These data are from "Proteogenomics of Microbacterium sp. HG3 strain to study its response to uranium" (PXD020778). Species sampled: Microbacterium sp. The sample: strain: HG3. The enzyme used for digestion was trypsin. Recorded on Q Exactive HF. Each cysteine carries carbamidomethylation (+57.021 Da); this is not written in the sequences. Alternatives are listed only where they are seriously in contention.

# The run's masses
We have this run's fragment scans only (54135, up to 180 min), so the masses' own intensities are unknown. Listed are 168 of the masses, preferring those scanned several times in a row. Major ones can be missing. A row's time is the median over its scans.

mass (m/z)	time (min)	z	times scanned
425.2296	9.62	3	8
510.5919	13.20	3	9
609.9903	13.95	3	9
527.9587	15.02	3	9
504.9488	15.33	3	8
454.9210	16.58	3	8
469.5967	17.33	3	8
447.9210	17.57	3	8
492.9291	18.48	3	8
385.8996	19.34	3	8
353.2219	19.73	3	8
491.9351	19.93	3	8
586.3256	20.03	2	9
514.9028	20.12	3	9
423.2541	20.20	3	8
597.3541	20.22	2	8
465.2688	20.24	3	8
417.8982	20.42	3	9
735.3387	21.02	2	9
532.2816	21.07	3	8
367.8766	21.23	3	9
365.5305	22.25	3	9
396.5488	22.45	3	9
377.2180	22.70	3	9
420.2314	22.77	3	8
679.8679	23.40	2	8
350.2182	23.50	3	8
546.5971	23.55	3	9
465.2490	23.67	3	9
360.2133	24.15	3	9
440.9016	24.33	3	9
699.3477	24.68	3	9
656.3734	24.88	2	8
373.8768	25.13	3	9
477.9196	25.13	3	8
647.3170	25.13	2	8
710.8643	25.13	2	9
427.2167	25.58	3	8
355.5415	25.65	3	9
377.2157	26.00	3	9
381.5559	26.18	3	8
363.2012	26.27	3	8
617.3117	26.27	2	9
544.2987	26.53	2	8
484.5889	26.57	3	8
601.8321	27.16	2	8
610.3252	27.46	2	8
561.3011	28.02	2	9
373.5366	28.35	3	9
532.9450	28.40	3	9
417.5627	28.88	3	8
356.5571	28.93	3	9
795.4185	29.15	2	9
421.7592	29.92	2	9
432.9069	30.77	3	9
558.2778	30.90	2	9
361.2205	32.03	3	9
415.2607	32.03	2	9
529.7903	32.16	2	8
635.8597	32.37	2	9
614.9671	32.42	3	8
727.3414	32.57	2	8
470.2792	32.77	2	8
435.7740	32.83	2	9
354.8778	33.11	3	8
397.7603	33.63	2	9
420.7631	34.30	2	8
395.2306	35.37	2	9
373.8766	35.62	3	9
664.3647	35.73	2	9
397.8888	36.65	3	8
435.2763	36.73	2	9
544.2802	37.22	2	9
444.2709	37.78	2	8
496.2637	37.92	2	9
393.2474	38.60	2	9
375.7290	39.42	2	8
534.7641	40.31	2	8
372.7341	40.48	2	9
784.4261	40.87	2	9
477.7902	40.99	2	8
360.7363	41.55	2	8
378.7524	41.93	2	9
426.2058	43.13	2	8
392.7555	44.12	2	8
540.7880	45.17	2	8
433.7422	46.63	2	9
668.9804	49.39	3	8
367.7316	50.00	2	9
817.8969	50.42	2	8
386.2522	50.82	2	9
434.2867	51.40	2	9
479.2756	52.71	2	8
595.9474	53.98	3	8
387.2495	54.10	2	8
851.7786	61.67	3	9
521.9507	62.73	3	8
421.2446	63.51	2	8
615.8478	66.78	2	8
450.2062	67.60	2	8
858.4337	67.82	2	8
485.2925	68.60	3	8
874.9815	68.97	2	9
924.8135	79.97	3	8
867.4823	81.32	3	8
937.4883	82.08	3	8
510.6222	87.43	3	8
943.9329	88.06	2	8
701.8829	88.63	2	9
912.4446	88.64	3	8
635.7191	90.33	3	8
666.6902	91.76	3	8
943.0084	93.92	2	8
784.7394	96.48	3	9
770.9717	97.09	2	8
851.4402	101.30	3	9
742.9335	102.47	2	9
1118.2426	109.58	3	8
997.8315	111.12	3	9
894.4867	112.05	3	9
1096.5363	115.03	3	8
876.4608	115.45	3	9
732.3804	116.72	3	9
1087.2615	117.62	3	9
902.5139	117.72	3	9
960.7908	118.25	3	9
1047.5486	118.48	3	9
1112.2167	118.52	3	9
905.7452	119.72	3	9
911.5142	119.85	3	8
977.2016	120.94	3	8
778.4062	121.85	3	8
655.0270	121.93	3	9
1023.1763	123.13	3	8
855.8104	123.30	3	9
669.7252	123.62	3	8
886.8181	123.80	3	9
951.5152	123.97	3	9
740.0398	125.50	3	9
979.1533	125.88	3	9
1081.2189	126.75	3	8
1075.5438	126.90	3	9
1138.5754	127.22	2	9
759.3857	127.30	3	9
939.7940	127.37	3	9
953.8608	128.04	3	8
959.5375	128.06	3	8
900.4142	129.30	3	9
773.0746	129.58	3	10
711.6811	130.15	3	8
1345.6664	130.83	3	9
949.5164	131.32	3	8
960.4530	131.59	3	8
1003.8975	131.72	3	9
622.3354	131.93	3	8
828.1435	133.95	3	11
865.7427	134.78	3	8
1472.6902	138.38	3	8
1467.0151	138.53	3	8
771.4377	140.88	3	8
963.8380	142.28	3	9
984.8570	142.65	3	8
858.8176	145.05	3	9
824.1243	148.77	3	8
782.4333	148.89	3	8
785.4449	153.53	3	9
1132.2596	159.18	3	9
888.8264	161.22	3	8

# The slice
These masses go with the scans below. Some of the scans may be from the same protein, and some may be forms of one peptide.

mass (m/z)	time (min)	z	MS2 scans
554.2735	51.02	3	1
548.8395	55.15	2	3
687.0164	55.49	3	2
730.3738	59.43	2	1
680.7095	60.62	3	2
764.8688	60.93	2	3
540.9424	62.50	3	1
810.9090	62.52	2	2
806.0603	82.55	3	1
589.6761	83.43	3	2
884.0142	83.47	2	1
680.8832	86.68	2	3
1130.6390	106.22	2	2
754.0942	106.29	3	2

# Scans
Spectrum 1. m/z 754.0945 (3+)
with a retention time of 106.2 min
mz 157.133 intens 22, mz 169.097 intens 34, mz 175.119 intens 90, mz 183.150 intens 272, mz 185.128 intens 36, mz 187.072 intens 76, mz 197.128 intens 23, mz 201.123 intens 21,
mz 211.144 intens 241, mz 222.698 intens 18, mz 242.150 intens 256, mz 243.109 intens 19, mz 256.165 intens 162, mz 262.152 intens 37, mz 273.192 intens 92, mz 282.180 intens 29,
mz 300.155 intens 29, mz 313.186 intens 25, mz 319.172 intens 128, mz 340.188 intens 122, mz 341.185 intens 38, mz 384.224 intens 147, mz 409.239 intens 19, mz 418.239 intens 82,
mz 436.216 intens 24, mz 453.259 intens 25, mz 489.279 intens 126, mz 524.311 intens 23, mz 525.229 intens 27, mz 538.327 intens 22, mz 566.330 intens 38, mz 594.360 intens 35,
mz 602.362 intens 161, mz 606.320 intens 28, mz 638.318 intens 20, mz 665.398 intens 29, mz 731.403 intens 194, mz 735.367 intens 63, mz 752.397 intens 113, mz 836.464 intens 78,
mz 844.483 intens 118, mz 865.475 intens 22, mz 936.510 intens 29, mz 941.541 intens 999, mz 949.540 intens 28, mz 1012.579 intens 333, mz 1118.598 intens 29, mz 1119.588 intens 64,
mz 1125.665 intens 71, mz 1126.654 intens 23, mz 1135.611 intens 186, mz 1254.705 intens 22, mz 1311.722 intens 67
Identified fragments: 175.119 y1, 262.152 y2, 319.172 y3, 418.239 y4, 489.279 y5, 602.362 y6, 731.403 y7, 844.483 y8, 941.541 y9, 1012.579 y10, 1125.665 y11, 1254.705 y12, 1311.722 y13, 256.165 b3, 384.224 b4, 594.360 b6, 665.398 b7, 836.464 b9, 949.540 b10, 1135.611 b12, 157.133 AL-CO internal, 169.097 AP internal, 183.150 PI-CO internal, 185.128 AL internal, 187.072 GE internal, 211.144 PI internal, 242.150 LQ internal, 243.109 AGN internal, 282.180 PIA internal, 300.155 LGE internal, 313.186 ALQ internal, 340.188 PLE internal, 524.311 PLELA internal, 566.330 PIAGNL internal
Likeliest peptide: AALQPIAGNLGEIAPLELAVGSR
Estimated confidence: 99%
Could also be: n/a

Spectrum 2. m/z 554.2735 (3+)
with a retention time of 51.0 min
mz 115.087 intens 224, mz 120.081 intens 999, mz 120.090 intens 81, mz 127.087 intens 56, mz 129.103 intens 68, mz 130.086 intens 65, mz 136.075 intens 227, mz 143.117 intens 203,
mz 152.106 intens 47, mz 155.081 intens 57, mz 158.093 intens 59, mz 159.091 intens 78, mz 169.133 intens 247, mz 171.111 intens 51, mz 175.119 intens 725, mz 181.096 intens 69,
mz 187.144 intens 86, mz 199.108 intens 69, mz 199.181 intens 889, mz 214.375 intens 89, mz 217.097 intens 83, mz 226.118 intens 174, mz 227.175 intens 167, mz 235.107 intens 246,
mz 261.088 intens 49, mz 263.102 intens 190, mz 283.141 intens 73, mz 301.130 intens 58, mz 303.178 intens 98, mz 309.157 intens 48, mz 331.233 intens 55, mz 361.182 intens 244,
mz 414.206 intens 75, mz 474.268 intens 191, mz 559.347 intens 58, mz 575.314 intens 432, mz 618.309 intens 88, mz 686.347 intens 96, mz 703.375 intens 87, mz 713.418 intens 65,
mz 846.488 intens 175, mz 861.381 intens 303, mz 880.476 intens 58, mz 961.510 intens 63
Identified fragments: 175.119 y1, 361.182 y3, 181.096 y3++, 474.268 y4, 575.314 y5, 703.375 y6, 171.111 b2, 618.309 b5, 861.381 b8, 686.347 b13++, 158.093 y1-NH3, 143.117 a2, 127.087 GP-CO internal, 155.081 GP internal, 226.118 PQ internal, 235.107 FD-CO internal, 263.102 FD internal, 283.141 GPQ internal, 301.130 YH internal, 120.081 immonium F, 136.075 immonium Y
Likeliest peptide: GLYHFDAGPQTLADR
Estimated confidence: 99%
Could also be: n/a

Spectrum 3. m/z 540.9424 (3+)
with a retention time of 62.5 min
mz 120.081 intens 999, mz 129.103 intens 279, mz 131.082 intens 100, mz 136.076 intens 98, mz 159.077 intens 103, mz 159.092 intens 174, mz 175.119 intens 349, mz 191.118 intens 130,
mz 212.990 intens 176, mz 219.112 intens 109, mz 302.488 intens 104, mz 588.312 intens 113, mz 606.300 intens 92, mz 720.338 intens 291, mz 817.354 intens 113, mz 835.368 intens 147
Identified fragments: 175.119 y1, 606.300 y5, 720.338 y6, 835.368 y7, 219.112 b2, 588.312 b7, 817.354 y7-H2O, 191.118 a2, 131.082 SA-CO internal, 159.077 SA internal, 120.081 immonium F, 159.092 immonium W
Likeliest peptide: FAAAGAVVVDNSSAWR
Estimated confidence: 90%
Could also be: n/a

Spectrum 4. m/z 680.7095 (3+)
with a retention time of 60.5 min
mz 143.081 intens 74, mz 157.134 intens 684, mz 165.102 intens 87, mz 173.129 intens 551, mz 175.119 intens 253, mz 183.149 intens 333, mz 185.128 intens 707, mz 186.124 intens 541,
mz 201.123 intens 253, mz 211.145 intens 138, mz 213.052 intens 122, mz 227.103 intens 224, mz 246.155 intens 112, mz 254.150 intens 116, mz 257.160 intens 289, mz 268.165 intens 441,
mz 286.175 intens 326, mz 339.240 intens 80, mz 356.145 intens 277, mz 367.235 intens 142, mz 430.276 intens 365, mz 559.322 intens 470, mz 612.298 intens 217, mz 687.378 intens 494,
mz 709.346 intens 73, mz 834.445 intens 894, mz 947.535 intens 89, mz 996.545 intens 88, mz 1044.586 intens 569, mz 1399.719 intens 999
Identified fragments: 175.119 y1, 246.155 y2, 430.276 y4, 559.322 y5, 687.378 y6, 834.445 y7, 947.535 y8, 1044.586 y9, 1399.719 y12, 185.128 b2, 286.175 b3, 996.545 b10, 268.165 b3-H2O, 367.235 b4-H2O, 157.134 a2, 173.129 TV-CO internal, 183.149 PI-CO internal, 186.124 GK internal, 201.123 TV internal, 211.145 PI internal, 227.103 PE internal, 257.160 AGK internal, 356.145 PEE internal
Likeliest peptide: LATVAGKPEEPIFQEALAR
Estimated confidence: 99%
Could also be: n/a

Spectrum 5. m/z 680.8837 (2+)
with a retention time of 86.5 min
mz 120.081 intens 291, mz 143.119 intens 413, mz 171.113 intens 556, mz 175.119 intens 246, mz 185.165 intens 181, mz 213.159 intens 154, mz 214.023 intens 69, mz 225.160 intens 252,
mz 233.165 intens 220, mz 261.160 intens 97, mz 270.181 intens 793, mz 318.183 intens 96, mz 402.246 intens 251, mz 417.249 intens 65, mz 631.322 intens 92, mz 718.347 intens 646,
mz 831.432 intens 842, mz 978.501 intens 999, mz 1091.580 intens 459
Identified fragments: 175.119 y1, 402.246 y3, 631.322 y5, 718.347 y6, 831.432 y7, 978.501 y8, 1091.580 y9, 171.113 b2, 270.181 b3, 143.119 a2, 185.165 LV-CO internal, 213.159 LV internal, 233.165 LF-CO internal, 261.160 LF internal, 120.081 immonium F
Likeliest peptide: GLVLFLSNDNLR
Estimated confidence: 75%
Could also be: GLVLFISNDNLR, 25%
The sequence fits with Ile and with Leu.

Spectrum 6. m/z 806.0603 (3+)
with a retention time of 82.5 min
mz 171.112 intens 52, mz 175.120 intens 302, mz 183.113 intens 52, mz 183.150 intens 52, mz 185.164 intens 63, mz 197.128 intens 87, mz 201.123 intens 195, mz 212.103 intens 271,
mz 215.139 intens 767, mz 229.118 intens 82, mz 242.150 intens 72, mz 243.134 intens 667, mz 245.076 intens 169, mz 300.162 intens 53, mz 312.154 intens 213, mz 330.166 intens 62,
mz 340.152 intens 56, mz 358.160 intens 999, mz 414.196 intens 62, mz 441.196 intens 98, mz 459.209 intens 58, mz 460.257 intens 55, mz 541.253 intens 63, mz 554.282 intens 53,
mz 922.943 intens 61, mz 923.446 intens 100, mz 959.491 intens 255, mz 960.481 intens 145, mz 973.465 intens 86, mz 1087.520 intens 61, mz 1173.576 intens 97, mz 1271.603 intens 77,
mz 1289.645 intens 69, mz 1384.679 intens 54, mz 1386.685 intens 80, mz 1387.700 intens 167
Identified fragments: 175.120 y1, 959.491 y8, 1173.576 y10, 922.943 y15++, 973.465 y16++, 1087.520 y18++, 243.134 b2, 358.160 b3, 1384.679 y12-NH3, 340.152 b3-H2O, 554.282 b5-H2O, 215.139 a2, 330.166 a3, 171.112 AV internal, 201.123 DL-CO internal, 229.118 DL internal, 242.150 QI internal, 245.076 ED internal, 459.209 EDLT internal, 923.446 y15++ isotope
Likeliest peptide: IEDLTWEQIDVDAVEAERER
Estimated confidence: 90%
Could also be: n/a

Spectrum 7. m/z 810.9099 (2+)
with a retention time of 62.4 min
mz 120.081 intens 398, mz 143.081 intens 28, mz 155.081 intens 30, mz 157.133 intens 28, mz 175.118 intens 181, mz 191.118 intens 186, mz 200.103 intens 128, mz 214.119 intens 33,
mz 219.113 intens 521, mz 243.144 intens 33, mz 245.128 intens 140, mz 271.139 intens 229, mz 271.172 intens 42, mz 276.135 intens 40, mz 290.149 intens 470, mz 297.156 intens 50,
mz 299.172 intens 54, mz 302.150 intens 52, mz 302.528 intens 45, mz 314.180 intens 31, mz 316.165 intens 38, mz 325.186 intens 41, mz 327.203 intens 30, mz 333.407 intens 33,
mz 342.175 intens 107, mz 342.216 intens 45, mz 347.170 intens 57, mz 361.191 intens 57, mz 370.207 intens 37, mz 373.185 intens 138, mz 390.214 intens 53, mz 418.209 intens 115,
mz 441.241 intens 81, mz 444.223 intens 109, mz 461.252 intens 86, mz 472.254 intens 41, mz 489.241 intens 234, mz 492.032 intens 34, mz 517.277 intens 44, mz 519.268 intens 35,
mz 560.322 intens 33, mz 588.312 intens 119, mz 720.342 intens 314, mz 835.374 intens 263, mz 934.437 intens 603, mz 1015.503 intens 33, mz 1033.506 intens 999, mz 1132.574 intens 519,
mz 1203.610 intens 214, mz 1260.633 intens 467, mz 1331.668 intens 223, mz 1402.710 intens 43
The same neutral mass as scan 3, in a different charge state and at about the same time. Shared peaks include scan 3's b2, b7, y1, y6 and y7.
Identified fragments: 175.118 y1, 519.268 y4, 720.342 y6, 835.374 y7, 934.437 y8, 1033.506 y9, 1132.574 y10, 1203.610 y11, 1331.668 y13, 1402.710 y14, 219.113 b2, 290.149 b3, 361.191 b4, 418.209 b5, 489.241 b6, 588.312 b7, 1260.633 b14, 191.118 a2, 390.214 a5, 461.252 a6, 560.322 a7, 143.081 AA internal, 200.103 AAG internal, 214.119 AAA internal, 271.139 AAAG internal, 299.172 AGAV internal, 327.203 GAVV internal, 120.081 immonium F
Likeliest peptide: FAAAGAVVVDNSSAWR
Estimated confidence: 99%
Could also be: n/a

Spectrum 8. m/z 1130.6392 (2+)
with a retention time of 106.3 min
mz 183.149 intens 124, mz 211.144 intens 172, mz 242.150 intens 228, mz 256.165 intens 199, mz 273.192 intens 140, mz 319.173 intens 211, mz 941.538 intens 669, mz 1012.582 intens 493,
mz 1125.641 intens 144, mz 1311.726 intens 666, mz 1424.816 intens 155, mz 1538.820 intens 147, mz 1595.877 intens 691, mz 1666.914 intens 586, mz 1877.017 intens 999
The same neutral mass as scan 1, at another charge and at about the same time. Shared peaks include scan 1's b3, y3, y9, y10 and y13.
Identified fragments: 319.173 y3, 941.538 y9, 1012.582 y10, 1311.726 y13, 1424.816 y14, 1595.877 y16, 1666.914 y17, 256.165 b3, 183.149 PI-CO internal, 211.144 PI internal, 242.150 LQ internal
Likeliest peptide: AALQPIAGNLGEIAPLELAVGSR
Estimated confidence: 90%
Could also be: n/a

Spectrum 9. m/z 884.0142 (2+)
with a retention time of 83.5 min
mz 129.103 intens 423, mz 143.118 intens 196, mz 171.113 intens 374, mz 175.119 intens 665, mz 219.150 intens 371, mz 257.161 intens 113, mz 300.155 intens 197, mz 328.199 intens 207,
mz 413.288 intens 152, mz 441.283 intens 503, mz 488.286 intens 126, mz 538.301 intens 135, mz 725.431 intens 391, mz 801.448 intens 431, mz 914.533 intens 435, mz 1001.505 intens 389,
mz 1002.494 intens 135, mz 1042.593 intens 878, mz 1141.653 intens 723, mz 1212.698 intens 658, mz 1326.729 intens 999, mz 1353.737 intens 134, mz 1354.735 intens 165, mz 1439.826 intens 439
Identified fragments: 175.119 y1, 488.286 y4, 801.448 y7, 914.533 y8, 1042.593 y9, 1141.653 y10, 1212.698 y11, 1439.826 y13, 257.161 b3, 328.199 b4, 441.283 b5, 725.431 b8, 538.301 b6-NH3, 413.288 a5, 143.118 AV-CO internal, 171.113 AV internal
Likeliest peptide: KGAALNAVQIAEILAER
Estimated confidence: 99%
Could also be: n/a

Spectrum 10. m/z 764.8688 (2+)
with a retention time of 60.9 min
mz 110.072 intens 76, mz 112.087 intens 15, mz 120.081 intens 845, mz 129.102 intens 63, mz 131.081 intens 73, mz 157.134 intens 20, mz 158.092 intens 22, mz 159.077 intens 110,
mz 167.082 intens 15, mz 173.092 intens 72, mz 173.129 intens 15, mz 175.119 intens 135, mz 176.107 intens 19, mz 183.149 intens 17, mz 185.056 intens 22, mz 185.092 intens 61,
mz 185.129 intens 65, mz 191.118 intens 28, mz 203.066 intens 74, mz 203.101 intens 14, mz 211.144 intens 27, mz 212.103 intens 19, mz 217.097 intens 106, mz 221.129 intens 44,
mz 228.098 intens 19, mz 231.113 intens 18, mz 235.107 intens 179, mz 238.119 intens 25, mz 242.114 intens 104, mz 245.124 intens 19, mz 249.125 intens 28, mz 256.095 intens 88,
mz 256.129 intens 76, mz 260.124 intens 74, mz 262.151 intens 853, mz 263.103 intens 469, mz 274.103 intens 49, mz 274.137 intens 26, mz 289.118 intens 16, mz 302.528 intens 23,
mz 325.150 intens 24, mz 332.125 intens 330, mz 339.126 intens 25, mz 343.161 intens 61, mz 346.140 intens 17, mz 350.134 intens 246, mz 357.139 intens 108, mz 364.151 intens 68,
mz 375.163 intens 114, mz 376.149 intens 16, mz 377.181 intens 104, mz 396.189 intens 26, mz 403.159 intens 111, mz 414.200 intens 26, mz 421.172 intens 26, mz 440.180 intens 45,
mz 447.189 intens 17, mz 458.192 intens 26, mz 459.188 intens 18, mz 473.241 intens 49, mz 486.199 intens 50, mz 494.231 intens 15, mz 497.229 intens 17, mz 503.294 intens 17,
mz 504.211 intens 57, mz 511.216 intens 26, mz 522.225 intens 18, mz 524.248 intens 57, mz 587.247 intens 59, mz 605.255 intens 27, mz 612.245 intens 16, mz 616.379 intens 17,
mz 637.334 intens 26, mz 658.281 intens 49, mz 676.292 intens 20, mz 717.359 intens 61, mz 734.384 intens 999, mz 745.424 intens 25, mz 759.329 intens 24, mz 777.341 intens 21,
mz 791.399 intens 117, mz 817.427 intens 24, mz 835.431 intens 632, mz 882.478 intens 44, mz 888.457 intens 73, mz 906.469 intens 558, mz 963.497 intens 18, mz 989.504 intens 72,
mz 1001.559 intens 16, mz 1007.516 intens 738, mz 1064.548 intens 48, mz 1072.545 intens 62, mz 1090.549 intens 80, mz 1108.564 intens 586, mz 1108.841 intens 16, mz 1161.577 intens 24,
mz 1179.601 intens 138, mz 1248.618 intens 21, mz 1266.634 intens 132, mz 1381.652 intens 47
Identified fragments: 175.119 y1, 262.151 y2, 377.181 y3, 524.248 y4, 637.334 y5, 734.384 y6, 835.431 y7, 906.469 y8, 1007.516 y9, 1108.564 y10, 1179.601 y11, 1266.634 y12, 1381.652 y13, 263.103 b2, 350.134 b3, 421.172 b4, 522.225 b5, 158.092 y1-NH3, 245.124 y2-NH3, 717.359 y6-NH3, 817.427 y7-H2O, 888.457 y8-H2O, 989.504 y9-H2O, 1090.549 y10-H2O, 1248.618 y12-H2O, 332.125 b3-H2O, 403.159 b4-H2O, 504.211 b5-H2O, 605.255 b6-H2O, 676.292 b7-H2O, 777.341 b8-H2O, 235.107 a2, 131.081 SA-CO internal, 159.077 SA internal, 173.092 AT internal, 183.149 PL-CO internal, 185.056 DS-H2O internal, 185.092 TT-H2O internal, 203.066 DS internal, 203.101 TT internal, 211.144 PL internal, 242.114 SAT-H2O internal, 256.095 DSA-H2O internal, 260.124 SAT internal, 274.103 DSA internal, 473.241 PLFD internal, 112.087 immonium R-NH3, 120.081 immonium F
Likeliest peptide: FDSATTATPLFDSR
Estimated confidence: 99%
Could also be: n/a

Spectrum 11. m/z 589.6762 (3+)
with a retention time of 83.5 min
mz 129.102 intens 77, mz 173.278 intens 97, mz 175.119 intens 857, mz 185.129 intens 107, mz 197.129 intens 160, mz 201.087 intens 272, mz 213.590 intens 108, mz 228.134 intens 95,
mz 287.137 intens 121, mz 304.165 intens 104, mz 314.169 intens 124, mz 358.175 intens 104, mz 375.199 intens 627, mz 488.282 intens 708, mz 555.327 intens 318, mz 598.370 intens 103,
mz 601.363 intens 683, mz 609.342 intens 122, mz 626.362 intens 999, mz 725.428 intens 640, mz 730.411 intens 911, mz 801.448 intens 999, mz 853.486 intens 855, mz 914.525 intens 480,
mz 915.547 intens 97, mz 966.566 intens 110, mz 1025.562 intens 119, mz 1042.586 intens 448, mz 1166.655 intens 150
The same neutral mass as scan 9, at another charge and at about the same time. Recurring here: scan 9's b8, y1, y4, y7, y8 and y9.
Identified fragments: 175.119 y1, 304.165 y2, 375.199 y3, 488.282 y4, 601.363 y5, 730.411 y6, 801.448 y7, 914.525 y8, 1042.586 y9, 555.327 b6, 626.362 b7, 725.428 b8, 853.486 b9, 966.566 b10, 1166.655 b12, 287.137 y2-NH3, 358.175 y3-NH3, 1025.562 y9-NH3, 609.342 b7-NH3, 598.370 a7, 185.129 AL internal, 201.087 AE internal, 228.134 LN internal, 314.169 IAE internal
Likeliest peptide: KGAALNAVQIAEILAER
Estimated confidence: 99%
Could also be: n/a

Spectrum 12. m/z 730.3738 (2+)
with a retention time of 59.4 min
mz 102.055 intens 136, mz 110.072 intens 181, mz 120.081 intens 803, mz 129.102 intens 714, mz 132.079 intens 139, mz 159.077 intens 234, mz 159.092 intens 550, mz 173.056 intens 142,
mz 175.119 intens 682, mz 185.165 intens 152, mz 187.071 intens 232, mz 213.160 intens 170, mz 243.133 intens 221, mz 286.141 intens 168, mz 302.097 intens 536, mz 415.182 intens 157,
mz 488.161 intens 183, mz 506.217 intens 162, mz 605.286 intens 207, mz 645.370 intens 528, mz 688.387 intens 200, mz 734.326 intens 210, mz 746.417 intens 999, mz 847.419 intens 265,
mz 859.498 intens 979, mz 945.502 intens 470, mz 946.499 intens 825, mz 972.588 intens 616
Identified fragments: 175.119 y1, 645.370 y6, 746.417 y7, 859.498 y8, 972.588 y9, 187.071 b2, 302.097 b3, 488.161 b5, 159.077 a2, 173.056 DG internal, 243.133 EL internal, 415.182 DGEL internal, 102.055 immonium E
Likeliest peptide: DADGELLTGAQTIR
Estimated confidence: 99%
Could also be: n/a

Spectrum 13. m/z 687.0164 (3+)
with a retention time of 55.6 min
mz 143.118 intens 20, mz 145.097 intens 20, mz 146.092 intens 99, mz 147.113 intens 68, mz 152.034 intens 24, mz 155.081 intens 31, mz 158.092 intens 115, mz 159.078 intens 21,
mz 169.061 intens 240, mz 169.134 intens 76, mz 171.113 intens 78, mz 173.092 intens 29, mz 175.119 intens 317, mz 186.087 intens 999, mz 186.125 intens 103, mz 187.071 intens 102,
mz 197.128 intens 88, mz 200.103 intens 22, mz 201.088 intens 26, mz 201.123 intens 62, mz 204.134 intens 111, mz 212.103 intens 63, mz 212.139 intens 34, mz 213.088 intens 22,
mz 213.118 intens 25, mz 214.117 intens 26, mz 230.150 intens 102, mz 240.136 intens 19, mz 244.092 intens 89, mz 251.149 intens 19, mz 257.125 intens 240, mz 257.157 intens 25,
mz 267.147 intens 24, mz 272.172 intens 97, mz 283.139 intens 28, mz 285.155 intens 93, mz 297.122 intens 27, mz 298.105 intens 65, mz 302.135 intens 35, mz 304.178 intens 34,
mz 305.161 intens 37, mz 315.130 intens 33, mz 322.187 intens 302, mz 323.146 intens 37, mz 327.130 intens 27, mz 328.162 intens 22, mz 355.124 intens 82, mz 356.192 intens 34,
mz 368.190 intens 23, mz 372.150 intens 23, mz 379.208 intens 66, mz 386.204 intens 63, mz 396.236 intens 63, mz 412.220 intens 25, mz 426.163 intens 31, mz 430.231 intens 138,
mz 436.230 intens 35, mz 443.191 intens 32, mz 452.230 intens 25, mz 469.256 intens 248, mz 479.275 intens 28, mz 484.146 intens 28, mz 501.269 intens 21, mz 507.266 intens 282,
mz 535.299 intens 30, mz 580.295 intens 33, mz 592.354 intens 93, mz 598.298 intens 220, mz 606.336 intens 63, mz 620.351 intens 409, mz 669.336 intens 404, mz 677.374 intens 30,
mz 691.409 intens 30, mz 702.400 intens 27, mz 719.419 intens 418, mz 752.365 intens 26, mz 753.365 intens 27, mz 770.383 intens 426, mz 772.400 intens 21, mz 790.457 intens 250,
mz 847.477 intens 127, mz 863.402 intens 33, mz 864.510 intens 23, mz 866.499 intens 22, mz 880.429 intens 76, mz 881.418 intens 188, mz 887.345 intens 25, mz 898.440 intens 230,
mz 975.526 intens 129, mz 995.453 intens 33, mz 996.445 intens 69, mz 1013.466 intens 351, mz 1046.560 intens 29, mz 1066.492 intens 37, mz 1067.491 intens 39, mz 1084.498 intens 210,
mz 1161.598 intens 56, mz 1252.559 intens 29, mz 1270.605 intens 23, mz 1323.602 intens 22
Identified fragments: 175.119 y1, 469.256 y3, 598.298 y4, 669.336 y5, 770.383 y6, 898.440 y7, 1013.466 y8, 1084.498 y9, 322.187 b3, 379.208 b4, 507.266 b5, 620.351 b6, 719.419 b7, 790.457 b8, 847.477 b9, 1161.598 b12, 158.092 y1-NH3, 305.161 y2-NH3, 452.230 y3-NH3, 752.365 y6-H2O, 880.429 y7-H2O, 881.418 y7-NH3, 995.453 y8-H2O, 996.445 y8-NH3, 1066.492 y9-H2O, 1252.559 y11-NH3, 1323.602 y12-NH3, 304.178 b3-H2O, 479.275 a5, 592.354 a6, 143.118 VA-CO internal, 145.097 TA-CO internal, 155.081 TA-H2O internal, 159.078 AD-CO internal, 171.113 VA internal, 173.092 TA internal, 186.087 GQ internal, 187.071 AD internal, 200.103 QA internal, 201.088 AE internal, 244.092 DQ internal, 251.149 LH internal, 257.125 AGQ internal, 302.135 TAE internal, 315.130 QAD internal, 323.146 HGQ internal, 328.162 AGQA internal, 356.192 VAGQ internal, 372.150 GQAD internal, 436.230 LHGQ internal, 443.191 QADQ internal, 1067.491 y9-H2O isotope
Likeliest peptide: ALHGQIVAGQADQTAEFFR
Estimated confidence: 99%
Could also be: n/a

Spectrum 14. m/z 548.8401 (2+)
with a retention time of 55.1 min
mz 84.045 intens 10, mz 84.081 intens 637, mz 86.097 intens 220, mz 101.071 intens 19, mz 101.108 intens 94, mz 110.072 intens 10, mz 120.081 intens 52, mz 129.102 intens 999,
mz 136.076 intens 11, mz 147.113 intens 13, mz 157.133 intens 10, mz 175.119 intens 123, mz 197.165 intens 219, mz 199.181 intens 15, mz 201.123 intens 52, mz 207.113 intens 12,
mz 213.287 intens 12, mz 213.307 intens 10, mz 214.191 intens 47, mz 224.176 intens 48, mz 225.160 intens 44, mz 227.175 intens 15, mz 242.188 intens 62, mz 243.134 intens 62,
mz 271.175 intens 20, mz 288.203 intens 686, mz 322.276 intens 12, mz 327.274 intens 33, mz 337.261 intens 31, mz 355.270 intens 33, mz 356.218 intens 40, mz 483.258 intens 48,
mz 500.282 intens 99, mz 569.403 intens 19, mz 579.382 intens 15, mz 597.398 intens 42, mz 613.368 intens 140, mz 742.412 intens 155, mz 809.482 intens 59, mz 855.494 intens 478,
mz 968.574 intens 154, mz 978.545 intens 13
Identified fragments: 175.119 y1, 288.203 y2, 500.282 y4, 613.368 y5, 742.412 y6, 855.494 y7, 968.574 y8, 242.188 b2, 355.270 b3, 597.398 b5, 809.482 b7, 271.175 y2-NH3, 483.258 y4-NH3, 224.176 b2-H2O, 225.160 b2-NH3, 337.261 b3-H2O, 579.382 b5-H2O, 101.108 a1, 214.191 a2, 327.274 a3, 569.403 a5, 199.181 IL-CO internal, 227.175 IL internal, 243.134 LE internal, 356.218 ILE internal, 84.045 immonium E-H2O, 84.081 immonium K-NH3, 86.097 immonium L/I
Likeliest peptide: KILELPDLR
Estimated confidence: 99%
Could also be: n/a

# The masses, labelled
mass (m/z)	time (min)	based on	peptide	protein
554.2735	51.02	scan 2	GLYHFDAGPQTLADR	-
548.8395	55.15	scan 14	KILELPDLR	a variant or close relative of Aspartate-semialdehyde dehydrogenase (A0ACD4B3T0)
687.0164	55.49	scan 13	ALHGQIVAGQADQTAEFFR	-
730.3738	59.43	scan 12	DADGELLTGAQTIR	-
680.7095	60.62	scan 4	LATVAGKPEEPIFQEALAR	-
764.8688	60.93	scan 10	FDSATTATPLFDSR	-
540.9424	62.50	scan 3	FAAAGAVVVDNSSAWR	Aspartate-semialdehyde dehydrogenase (A0ACD4B3T0)
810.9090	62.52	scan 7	FAAAGAVVVDNSSAWR	Aspartate-semialdehyde dehydrogenase (A0ACD4B3T0)
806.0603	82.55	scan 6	IEDLTWEQIDVDAVEAERER	-
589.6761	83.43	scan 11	KGAALNAVQIAEILAER	Aspartate-semialdehyde dehydrogenase (A0ACD4B3T0)
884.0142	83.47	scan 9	KGAALNAVQIAEILAER	Aspartate-semialdehyde dehydrogenase (A0ACD4B3T0)
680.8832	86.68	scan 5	GLVLFLSNDNLR (I or L uncertain)	Aspartate-semialdehyde dehydrogenase (A0ACD4B3T0)
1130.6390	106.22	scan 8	AALQPIAGNLGEIAPLELAVGSR	-
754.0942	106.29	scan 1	AALQPIAGNLGEIAPLELAVGSR	-

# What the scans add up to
- Scans 3, 5, 7, 9, 11 and 14: 4 peptides of Aspartate-semialdehyde dehydrogenase (NMQ05_13960, A0ACD4B3T0, Microbacterium maritypicum) or of its close relatives.